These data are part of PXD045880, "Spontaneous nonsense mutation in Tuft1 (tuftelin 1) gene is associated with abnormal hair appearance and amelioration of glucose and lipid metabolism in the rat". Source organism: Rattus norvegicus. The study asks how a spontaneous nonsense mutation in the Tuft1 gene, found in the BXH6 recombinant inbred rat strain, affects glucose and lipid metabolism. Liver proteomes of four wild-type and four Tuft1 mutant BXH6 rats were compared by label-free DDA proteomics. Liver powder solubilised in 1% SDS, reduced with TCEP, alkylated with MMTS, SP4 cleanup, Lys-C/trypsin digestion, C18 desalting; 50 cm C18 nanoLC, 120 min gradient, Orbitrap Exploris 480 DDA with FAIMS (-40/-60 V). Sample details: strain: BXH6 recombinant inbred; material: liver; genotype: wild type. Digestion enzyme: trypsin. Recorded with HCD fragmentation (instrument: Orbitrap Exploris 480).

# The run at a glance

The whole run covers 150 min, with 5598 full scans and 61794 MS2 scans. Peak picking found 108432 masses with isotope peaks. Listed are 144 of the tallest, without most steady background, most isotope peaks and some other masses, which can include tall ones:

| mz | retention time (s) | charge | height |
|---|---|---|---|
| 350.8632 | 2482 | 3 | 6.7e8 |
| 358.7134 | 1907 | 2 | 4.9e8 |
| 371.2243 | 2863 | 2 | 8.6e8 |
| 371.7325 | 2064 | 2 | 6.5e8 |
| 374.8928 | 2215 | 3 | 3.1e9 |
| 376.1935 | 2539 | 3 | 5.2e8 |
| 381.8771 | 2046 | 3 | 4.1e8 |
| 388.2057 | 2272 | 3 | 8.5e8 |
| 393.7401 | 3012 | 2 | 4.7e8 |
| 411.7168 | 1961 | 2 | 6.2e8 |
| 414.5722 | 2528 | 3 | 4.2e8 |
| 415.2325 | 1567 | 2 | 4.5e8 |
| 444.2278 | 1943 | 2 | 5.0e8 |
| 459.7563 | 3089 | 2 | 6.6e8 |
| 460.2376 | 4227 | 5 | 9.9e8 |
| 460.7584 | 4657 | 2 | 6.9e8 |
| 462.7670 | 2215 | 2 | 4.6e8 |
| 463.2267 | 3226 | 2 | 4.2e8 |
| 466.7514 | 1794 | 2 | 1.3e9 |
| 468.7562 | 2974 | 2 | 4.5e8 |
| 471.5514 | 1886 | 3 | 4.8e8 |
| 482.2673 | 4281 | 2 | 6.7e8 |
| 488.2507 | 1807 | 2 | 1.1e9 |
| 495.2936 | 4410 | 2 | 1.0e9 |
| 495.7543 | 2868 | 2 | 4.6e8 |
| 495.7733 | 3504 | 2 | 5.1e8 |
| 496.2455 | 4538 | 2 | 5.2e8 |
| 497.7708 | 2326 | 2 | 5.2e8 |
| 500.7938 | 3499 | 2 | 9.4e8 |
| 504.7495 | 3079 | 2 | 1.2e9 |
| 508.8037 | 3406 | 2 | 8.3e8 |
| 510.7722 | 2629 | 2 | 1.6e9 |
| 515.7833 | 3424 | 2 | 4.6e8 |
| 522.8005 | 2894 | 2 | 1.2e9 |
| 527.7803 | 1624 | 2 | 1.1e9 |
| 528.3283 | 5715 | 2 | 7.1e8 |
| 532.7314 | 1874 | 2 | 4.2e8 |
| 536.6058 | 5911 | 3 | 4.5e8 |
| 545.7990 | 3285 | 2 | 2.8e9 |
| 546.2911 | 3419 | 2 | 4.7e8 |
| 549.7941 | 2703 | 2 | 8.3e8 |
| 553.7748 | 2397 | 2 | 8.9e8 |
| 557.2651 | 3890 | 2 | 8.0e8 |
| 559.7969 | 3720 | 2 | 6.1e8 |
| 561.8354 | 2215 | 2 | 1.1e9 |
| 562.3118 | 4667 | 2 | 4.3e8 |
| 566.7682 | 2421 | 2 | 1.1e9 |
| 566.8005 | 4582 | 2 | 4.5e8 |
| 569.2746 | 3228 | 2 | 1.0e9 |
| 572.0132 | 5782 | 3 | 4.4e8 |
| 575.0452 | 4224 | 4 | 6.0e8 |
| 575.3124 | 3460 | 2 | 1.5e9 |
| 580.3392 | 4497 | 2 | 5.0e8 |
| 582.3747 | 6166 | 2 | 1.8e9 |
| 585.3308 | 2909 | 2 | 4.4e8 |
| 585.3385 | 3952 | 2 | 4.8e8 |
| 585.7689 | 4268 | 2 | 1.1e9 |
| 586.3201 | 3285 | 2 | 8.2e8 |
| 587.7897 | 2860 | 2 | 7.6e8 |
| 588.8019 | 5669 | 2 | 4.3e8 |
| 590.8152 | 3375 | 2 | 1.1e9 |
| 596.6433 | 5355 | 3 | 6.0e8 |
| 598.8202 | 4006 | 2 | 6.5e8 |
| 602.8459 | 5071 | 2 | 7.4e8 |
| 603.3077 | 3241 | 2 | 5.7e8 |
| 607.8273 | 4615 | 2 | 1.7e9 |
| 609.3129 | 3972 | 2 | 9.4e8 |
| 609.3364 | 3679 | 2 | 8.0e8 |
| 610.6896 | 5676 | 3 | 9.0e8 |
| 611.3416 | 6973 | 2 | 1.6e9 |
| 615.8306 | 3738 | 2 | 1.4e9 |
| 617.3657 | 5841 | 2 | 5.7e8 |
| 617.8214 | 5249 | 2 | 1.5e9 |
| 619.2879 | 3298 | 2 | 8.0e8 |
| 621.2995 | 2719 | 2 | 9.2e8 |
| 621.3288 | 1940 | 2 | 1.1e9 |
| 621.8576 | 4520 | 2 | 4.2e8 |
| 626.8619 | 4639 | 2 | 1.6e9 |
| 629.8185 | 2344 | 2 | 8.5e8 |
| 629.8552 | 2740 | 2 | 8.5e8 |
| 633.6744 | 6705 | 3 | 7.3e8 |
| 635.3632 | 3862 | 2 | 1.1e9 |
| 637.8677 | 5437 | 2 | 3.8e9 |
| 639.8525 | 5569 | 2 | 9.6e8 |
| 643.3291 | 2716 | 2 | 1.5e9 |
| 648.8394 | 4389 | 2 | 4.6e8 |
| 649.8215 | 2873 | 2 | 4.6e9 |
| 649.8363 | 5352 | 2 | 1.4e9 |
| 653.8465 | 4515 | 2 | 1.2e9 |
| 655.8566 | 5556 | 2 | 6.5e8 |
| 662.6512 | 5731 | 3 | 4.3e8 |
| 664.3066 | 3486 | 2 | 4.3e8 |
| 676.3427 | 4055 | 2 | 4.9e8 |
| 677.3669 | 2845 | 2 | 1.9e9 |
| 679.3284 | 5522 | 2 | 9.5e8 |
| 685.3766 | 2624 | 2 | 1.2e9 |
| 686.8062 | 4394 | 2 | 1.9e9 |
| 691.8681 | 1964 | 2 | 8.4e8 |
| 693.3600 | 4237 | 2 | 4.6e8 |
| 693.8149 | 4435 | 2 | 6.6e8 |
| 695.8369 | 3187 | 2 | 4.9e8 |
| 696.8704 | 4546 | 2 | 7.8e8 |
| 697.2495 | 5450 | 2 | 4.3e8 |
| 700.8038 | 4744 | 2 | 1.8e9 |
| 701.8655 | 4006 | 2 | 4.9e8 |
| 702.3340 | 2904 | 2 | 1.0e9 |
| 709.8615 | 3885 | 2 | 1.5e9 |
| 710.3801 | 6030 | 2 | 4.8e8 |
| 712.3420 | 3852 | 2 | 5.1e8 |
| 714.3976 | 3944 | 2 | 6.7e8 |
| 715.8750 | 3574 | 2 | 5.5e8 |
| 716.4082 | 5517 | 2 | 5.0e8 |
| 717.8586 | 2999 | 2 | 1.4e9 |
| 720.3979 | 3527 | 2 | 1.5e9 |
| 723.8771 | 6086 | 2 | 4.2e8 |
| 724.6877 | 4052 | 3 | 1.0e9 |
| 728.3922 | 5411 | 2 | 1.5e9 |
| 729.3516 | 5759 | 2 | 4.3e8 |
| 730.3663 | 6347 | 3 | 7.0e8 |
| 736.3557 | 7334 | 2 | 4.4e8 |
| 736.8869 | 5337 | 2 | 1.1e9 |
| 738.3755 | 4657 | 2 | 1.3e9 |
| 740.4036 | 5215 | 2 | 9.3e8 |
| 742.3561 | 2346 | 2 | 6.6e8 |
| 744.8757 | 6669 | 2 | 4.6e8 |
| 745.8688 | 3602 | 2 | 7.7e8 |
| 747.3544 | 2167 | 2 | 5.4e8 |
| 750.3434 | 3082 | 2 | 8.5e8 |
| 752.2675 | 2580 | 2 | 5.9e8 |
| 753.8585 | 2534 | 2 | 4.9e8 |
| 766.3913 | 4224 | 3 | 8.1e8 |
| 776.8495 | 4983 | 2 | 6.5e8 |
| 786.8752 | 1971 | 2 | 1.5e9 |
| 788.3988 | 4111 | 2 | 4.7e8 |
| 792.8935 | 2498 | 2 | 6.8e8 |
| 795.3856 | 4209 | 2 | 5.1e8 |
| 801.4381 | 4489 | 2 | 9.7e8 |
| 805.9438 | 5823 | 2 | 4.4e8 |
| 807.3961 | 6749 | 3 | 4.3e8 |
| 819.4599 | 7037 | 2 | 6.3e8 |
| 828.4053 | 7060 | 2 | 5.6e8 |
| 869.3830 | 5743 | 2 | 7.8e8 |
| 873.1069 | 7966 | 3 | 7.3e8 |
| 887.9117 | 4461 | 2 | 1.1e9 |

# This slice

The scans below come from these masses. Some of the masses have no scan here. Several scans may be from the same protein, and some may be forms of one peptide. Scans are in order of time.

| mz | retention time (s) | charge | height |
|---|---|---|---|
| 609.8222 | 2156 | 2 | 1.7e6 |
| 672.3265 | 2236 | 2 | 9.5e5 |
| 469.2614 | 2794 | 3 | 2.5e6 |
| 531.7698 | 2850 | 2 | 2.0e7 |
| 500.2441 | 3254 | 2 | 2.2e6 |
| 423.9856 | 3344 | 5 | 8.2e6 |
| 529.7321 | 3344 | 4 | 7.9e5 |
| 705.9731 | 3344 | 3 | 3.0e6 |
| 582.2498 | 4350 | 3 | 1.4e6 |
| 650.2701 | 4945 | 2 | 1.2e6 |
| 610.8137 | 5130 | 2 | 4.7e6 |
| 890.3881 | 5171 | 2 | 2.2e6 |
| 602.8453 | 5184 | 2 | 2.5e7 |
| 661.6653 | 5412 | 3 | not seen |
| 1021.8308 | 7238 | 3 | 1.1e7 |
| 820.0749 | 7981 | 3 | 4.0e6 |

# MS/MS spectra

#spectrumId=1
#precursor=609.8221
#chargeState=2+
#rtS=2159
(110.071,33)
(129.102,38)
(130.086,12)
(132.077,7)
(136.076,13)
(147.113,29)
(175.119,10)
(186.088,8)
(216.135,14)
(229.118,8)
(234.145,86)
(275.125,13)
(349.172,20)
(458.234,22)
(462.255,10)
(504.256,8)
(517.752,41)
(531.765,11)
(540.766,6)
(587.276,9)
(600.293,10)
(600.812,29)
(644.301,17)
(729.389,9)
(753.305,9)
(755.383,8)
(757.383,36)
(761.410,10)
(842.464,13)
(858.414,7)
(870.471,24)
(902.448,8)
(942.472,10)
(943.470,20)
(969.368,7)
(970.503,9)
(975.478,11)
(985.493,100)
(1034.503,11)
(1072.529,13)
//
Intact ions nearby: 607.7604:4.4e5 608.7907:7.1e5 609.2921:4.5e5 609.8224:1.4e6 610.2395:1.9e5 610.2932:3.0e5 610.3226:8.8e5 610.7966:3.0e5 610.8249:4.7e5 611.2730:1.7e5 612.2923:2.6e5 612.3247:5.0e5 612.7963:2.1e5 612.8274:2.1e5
Rank 1: RSVDEGLLDSK (very strong, 99%)
Source protein: Guanidino acid hydrolase, mitochondrial (Agmat, Q0D2L3)
Peaks accounted for: 147.113 = y1; 234.145 = y2; 349.172 = y3; 462.255 = y4; 761.410 = y7; 531.765 = y10²⁺; 458.234 = b4; 587.276 = b5; 644.301 = b6; 757.383 = b7; 870.471 = b8; 985.493 = b9; 1072.529 = b10; 129.102 = y1-H2O; 130.086 = y1-NH3; 216.135 = y2-H2O; 858.414 = y8-H2O; 729.389 = a7; 600.812 = precursor-H2O²⁺; 229.118 = LD internal

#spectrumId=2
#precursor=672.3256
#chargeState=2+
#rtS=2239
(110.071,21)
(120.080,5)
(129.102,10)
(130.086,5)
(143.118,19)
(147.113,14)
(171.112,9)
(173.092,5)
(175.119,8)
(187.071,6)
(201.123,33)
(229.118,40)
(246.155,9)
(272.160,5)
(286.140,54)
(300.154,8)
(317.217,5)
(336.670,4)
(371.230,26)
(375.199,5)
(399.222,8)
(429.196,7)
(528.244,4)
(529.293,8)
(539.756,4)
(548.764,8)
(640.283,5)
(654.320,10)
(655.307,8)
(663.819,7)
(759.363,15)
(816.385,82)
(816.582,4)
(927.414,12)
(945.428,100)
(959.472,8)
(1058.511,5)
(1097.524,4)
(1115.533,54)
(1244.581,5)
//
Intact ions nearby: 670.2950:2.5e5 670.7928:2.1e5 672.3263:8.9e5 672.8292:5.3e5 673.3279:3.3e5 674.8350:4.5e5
Rank 1: VEGIEGSPAEEAR (very strong, 99%)
Source protein: Lipopolysaccharide-responsive and beige-like anchor protein (Lrba, A0A0G2JYR4)
Peaks accounted for: 175.119 = y1; 246.155 = y2; 375.199 = y3; 336.670 = y6²⁺; 759.363 = y7; 816.385 = y8; 945.428 = y9; 1058.511 = y10; 1115.533 = y11; 1244.581 = y12; 229.118 = b2; 286.140 = b3; 399.222 = b4; 655.307 = y6-NH3; 927.414 = y9-H2O; 1097.524 = y11-H2O; 201.123 = a2; 371.230 = a4; 143.118 = GI-CO internal; 171.112 = GI internal; 187.071 = EG internal; 300.154 = EGI internal; 429.196 = EGIE internal

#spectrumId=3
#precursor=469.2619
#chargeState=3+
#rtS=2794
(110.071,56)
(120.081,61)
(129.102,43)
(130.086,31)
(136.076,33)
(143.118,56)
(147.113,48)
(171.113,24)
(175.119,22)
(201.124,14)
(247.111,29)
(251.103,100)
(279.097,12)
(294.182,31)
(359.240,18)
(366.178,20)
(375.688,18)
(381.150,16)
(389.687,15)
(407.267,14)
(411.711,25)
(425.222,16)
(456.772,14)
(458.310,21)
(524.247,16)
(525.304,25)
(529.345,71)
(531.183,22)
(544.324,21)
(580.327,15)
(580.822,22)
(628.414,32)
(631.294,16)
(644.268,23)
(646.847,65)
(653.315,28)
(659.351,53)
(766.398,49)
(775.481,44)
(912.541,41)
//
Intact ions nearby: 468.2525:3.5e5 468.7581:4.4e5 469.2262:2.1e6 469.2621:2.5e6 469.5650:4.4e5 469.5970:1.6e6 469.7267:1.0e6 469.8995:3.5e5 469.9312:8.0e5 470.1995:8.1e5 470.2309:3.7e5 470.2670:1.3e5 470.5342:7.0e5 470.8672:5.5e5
Rank 1: IDQHHFVAVALR (very strong, 99%)
Source protein: L-aminoadipate-semialdehyde dehydrogenase-phosphopantetheinyl transferase (Aasdhppt, B2RYJ4)
Peaks accounted for: 175.119 = y1; 359.240 = y3; 458.310 = y4; 529.345 = y5; 628.414 = y6; 775.481 = y7; 912.541 = y8; 456.772 = y8²⁺; 525.304 = y9²⁺; 646.847 = y11²⁺; 631.294 = b5; 389.687 = b6²⁺; 580.822 = y10-NH3²⁺; 201.124 = a2; 143.118 = VA-CO internal; 171.113 = VA internal; 381.150 = DQH internal; 110.071 = imm. H; 120.081 = imm. F

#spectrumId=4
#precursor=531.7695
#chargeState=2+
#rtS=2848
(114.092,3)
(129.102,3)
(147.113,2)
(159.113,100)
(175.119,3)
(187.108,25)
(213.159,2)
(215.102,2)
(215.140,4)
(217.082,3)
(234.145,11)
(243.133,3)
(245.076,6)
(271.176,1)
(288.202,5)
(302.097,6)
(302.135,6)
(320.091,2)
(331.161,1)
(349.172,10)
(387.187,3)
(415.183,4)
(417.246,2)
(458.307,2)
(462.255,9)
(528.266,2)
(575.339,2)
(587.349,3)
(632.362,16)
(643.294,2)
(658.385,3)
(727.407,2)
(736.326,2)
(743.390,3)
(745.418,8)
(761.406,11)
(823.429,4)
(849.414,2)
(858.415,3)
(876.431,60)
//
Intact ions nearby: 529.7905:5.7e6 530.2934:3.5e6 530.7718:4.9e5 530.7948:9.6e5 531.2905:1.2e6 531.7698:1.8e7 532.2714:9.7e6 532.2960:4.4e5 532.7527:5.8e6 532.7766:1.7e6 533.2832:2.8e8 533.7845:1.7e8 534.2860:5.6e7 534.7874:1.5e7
Against scan 1, this peptide measures about 156.11 Da lighter. The peaks in common include scan 1's y1, y2, y3, y4 and y7. Shifted by that mass: that scan's b4 to 302.135 (b3 here).
Rank 1: SVDEGLLDSK (very strong, 99%)
Source protein: Guanidino acid hydrolase, mitochondrial (Agmat, Q0D2L3)
Peaks accounted for: 147.113 = y1; 234.145 = y2; 349.172 = y3; 462.255 = y4; 575.339 = y5; 632.362 = y6; 761.406 = y7; 876.431 = y8; 187.108 = b2; 302.135 = b3; 129.102 = y1-H2O; 331.161 = y3-H2O; 743.390 = y7-H2O; 858.415 = y8-H2O; 159.113 = a2; 215.102 = VD internal; 217.082 = DE-CO internal; 245.076 = DE internal; 302.097 = DEG internal; 415.183 = DEGL internal

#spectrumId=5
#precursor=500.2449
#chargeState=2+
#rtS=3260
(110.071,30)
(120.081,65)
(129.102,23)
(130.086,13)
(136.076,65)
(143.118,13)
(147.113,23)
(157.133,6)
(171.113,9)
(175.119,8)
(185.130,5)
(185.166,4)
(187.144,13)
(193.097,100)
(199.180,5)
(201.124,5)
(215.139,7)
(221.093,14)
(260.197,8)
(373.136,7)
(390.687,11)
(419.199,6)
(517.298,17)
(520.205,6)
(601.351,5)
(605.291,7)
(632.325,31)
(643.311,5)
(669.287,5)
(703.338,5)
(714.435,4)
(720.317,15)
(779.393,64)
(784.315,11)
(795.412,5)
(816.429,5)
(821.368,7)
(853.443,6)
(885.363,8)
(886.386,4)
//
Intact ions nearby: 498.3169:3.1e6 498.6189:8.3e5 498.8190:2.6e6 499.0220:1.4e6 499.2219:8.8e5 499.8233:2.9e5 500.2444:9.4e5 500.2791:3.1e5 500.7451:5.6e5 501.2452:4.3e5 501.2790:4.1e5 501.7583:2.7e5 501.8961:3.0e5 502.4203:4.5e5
Rank 1: GYFDEQLK (very strong, 99%)
Source protein: Large ribosomal subunit protein mL49 (Mrpl49, A0A8I6AG94)
Peaks accounted for: 147.113 = y1; 260.197 = y2; 517.298 = y4; 632.325 = y5; 779.393 = y6; 221.093 = b2; 129.102 = y1-H2O; 130.086 = y1-NH3; 193.097 = a2; 373.136 = DEQ internal; 520.205 = FDEQ internal; 120.081 = imm. F; 136.076 = imm. Y

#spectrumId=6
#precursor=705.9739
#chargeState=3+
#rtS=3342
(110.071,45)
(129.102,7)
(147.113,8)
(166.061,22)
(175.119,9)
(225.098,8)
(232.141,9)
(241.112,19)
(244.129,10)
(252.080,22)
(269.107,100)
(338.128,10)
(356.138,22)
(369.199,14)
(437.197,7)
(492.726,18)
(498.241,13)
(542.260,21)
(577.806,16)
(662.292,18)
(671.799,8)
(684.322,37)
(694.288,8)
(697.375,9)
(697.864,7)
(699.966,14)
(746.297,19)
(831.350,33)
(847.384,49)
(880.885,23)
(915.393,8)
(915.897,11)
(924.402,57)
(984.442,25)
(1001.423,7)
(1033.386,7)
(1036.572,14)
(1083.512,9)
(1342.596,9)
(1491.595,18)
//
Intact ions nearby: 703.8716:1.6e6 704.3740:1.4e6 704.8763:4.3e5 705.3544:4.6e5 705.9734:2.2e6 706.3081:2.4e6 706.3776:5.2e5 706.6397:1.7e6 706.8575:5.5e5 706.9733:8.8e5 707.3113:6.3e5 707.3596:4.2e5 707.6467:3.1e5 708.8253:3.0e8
Rank 1: MHSVGIC[+45.9877]GSDVHYWEHGR (very strong, 99%)
Source protein: Sorbitol dehydrogenase (Sord, P27867)
Peaks accounted for: 175.119 = y1; 232.141 = y2; 369.199 = y3; 498.241 = y4; 684.322 = y5; 847.384 = y6; 984.442 = y7; 492.726 = y7²⁺; 1083.512 = y8; 542.260 = y8²⁺; 1342.596 = y11; 671.799 = y11²⁺; 1491.595 = y12; 746.297 = y12²⁺; 831.350 = y14²⁺; 880.885 = y15²⁺; 924.402 = y16²⁺; 662.292 = y17³⁺; 269.107 = b2; 356.138 = b3; 1033.386 = b10; 915.393 = y16-H2O²⁺; 338.128 = b3-H2O; 437.197 = b4-H2O; 241.112 = a2; 699.966 = precursor-H2O³⁺; 225.098 = HS internal; 244.129 = SVG internal; 110.071 = imm. H; 915.897 = y16-H2O²⁺+i

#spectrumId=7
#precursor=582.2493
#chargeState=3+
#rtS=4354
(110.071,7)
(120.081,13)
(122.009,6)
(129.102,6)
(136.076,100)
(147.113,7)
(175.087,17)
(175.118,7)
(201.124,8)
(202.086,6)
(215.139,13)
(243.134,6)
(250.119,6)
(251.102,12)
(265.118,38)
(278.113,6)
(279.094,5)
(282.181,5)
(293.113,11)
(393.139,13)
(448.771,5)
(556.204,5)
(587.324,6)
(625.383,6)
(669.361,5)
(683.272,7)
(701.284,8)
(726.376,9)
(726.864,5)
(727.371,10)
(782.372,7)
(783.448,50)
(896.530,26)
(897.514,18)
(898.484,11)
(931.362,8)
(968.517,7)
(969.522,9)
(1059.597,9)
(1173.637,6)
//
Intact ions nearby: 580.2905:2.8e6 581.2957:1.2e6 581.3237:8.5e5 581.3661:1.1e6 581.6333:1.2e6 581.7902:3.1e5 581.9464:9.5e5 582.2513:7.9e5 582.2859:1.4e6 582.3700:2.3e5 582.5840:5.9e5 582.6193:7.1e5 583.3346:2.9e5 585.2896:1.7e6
Rank 1: HAEFESLC[+45.9877]AQYSADK (strong, 90%)
Source protein: Lipopolysaccharide-responsive and beige-like anchor protein (Lrba, A0A0G2JYR4)
Peaks accounted for: 147.113 = y1; 782.372 = y7; 931.362 = y8; 701.284 = b6; 129.102 = y1-H2O; 683.272 = b6-H2O; 110.071 = imm. H; 120.081 = imm. F; 136.076 = imm. Y

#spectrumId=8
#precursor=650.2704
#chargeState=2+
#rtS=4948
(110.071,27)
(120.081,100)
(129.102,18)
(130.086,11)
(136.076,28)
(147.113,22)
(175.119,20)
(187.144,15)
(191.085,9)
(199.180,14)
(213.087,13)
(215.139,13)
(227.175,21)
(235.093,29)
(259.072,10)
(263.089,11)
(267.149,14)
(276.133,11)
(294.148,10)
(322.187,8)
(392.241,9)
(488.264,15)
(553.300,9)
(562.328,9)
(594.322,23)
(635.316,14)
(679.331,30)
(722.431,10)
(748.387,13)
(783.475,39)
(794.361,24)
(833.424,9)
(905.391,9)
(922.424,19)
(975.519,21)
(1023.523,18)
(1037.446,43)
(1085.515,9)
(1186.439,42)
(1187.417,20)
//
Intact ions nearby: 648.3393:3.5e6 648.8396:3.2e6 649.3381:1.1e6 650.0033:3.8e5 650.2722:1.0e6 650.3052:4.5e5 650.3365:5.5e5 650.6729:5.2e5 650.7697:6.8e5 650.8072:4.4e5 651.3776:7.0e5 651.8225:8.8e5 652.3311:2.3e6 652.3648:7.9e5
Rank 1: IC[+45.9877]DQDGNWFR (very strong, 99%)
Source protein: Calcitonin gene-related peptide type 1 receptor (Calcrl, Q63118)
Peaks accounted for: 175.119 = y1; 322.187 = y2; 679.331 = y5; 794.361 = y6; 922.424 = y7; 1037.446 = y8; 1186.439 = y9; 263.089 = b2; 905.391 = y7-NH3; 235.093 = a2; 120.081 = imm. F

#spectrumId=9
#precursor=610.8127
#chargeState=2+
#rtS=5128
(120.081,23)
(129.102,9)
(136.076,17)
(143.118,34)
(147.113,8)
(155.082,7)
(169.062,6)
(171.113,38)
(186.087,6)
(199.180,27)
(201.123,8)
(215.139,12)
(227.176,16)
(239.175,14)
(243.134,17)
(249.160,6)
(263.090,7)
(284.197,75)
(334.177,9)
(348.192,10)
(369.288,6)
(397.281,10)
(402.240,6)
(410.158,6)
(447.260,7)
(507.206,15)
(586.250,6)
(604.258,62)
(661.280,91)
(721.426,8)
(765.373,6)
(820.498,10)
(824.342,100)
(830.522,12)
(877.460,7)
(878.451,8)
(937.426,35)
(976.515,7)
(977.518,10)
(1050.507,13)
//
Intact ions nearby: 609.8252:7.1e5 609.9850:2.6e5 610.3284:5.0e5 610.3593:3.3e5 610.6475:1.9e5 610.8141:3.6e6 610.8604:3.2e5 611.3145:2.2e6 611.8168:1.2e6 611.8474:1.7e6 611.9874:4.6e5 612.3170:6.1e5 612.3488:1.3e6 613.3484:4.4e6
Rank 1: GILLYGPPGC[+45.9877]GK (very strong, 99%)
Source protein: Vesicle-fusing ATPase (Nsf, Q9QUL6)
Peaks accounted for: 147.113 = y1; 507.206 = y5; 604.258 = y6; 661.280 = y7; 824.342 = y8; 937.426 = y9; 1050.507 = y10; 171.113 = b2; 284.197 = b3; 397.281 = b4; 129.102 = y1-H2O; 143.118 = a2; 369.288 = a4; 155.082 = GP internal; 199.180 = IL-CO internal; 227.176 = IL internal; 334.177 = LYG internal; 447.260 = LLYG internal; 136.076 = imm. Y

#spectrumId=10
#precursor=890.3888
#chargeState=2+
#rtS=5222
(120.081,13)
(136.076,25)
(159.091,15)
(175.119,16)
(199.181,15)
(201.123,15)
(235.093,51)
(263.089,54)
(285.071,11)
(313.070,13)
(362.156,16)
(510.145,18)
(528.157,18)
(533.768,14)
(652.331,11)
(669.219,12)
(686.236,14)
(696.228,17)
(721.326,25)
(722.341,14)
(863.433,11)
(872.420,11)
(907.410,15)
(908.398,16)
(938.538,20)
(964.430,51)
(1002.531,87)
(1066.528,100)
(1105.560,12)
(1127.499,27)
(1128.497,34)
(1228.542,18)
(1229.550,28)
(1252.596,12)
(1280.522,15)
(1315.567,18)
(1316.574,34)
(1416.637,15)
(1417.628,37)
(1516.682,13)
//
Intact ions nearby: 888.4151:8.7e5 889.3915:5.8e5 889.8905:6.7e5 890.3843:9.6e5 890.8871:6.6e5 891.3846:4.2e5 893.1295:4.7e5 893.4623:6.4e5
Rank 1: YC[+45.9877]NTWPM[+15.9949]AVSM[+15.9949]LASK (strong, 90%)
Source protein: Sorbitol dehydrogenase (Sord, P27867)
Peaks accounted for: 652.331 = y6; 1066.528 = y10; 533.768 = y10²⁺; 1252.596 = y11; 313.070 = b2; 528.157 = b4; 1002.531 = y10-CH4SO; 510.145 = b4-H2O; 696.228 = b5-H2O; 285.071 = a2; 136.076 = imm. Y; 159.091 = imm. W

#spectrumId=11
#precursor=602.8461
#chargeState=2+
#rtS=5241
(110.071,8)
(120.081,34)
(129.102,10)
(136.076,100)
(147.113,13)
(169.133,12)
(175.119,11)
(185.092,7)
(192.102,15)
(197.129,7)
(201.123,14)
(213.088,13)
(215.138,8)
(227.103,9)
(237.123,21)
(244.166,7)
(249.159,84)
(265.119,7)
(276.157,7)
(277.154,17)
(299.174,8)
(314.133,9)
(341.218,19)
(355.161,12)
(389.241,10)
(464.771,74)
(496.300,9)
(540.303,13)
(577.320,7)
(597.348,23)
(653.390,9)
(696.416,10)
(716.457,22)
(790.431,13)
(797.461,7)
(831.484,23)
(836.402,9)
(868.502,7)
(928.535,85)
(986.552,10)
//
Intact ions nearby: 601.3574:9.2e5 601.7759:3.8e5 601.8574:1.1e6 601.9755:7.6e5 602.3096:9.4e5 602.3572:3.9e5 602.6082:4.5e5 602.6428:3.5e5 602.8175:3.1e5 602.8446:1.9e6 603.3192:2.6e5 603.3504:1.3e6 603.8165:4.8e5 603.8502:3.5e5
Rank 1: YLPDTLLLEK (very strong, 99%)
Source protein: Catechol O-methyltransferase (Comt, P22734)
Peaks accounted for: 147.113 = y1; 276.157 = y2; 389.241 = y3; 716.457 = y6; 831.484 = y7; 928.535 = y8; 464.771 = y8²⁺; 277.154 = b2; 129.102 = y1-H2O; 249.159 = a2; 185.092 = PD-CO internal; 197.129 = TL-H2O internal; 213.088 = PD internal; 215.138 = TL internal; 314.133 = PDT internal; 540.303 = PDTLL internal; 653.390 = PDTLLL internal; 136.076 = imm. Y
Probable co-eluting peptide: YTPEQVAM[+15.9949]ATVTALHR (3+), giving 175.119 = y1; 265.119 = b2; 496.300 = y4; 597.348 = y5; 696.416 = y6; 797.461 = y7; 868.502 = y8

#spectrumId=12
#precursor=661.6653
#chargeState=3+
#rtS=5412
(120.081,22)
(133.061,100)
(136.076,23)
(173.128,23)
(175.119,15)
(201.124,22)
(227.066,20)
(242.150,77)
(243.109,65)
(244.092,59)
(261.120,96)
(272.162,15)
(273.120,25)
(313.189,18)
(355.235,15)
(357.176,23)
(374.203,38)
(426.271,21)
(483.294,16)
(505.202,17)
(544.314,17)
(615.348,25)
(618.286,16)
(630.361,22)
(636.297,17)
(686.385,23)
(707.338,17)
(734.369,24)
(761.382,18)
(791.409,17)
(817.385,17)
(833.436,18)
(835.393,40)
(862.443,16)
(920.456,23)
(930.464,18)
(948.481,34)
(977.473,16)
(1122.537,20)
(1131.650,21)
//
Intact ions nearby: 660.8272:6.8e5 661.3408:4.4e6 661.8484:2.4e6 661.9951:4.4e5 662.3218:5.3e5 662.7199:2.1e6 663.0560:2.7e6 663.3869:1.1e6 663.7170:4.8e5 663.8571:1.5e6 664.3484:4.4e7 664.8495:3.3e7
Rank 1: C[+45.9877]HAPLAQAQALVTSELER (weak, 60%)
Source protein: Protein FAM136A (Fam136a, B0BN94), if the peptide is right
Peaks accounted for: 175.119 = y1; 734.369 = y6; 833.436 = y7

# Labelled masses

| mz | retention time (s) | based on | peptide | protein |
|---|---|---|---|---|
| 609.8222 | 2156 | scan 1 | RSVDEGLLDSK | Agmat |
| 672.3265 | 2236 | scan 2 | VEGIEGSPAEEAR | Lrba |
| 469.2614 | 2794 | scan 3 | IDQHHFVAVALR | Aasdhppt |
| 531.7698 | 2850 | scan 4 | SVDEGLLDSK | Agmat |
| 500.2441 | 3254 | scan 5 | GYFDEQLK | Mrpl49 |
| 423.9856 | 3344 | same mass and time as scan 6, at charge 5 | MHSVGIC[+45.9877]GSDVHYWEHGR | Sord |
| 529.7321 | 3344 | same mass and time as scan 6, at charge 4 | MHSVGIC[+45.9877]GSDVHYWEHGR | Sord |
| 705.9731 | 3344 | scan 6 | MHSVGIC[+45.9877]GSDVHYWEHGR | Sord |
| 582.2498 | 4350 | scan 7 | HAEFESLC[+45.9877]AQYSADK | Lrba |
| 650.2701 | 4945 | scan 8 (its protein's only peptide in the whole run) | IC[+45.9877]DQDGNWFR | Calcrl (rests on one peptide) |
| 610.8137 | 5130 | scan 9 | GILLYGPPGC[+45.9877]GK | Nsf |
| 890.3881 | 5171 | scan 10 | YC[+45.9877]NTWPM[+15.9949]AVSM[+15.9949]LASK | Sord |
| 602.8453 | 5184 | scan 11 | YLPDTLLLEK | Comt |
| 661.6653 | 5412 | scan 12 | C[+45.9877]HAPLAQAQALVTSELER (uncertain) | Fam136a, if the peptide is right |
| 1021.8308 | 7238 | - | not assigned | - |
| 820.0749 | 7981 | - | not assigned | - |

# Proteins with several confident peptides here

- Scans 1 and 4: 2 peptides of Guanidino acid hydrolase, mitochondrial (Agmat, Q0D2L3). These scans cover residues 208-218 of its 353 residues.
- Scans 2 and 7: 2 peptides of Lipopolysaccharide-responsive and beige-like anchor protein (Lrba, A0A0G2JYR4). These scans cover residues 1112-1124 and 1940-1954 of its 2883 residues.
- Scans 6 and 10: 2 peptides of Sorbitol dehydrogenase (Sord, P27867). These scans cover residues 39-56 and 300-314 of its 357 residues.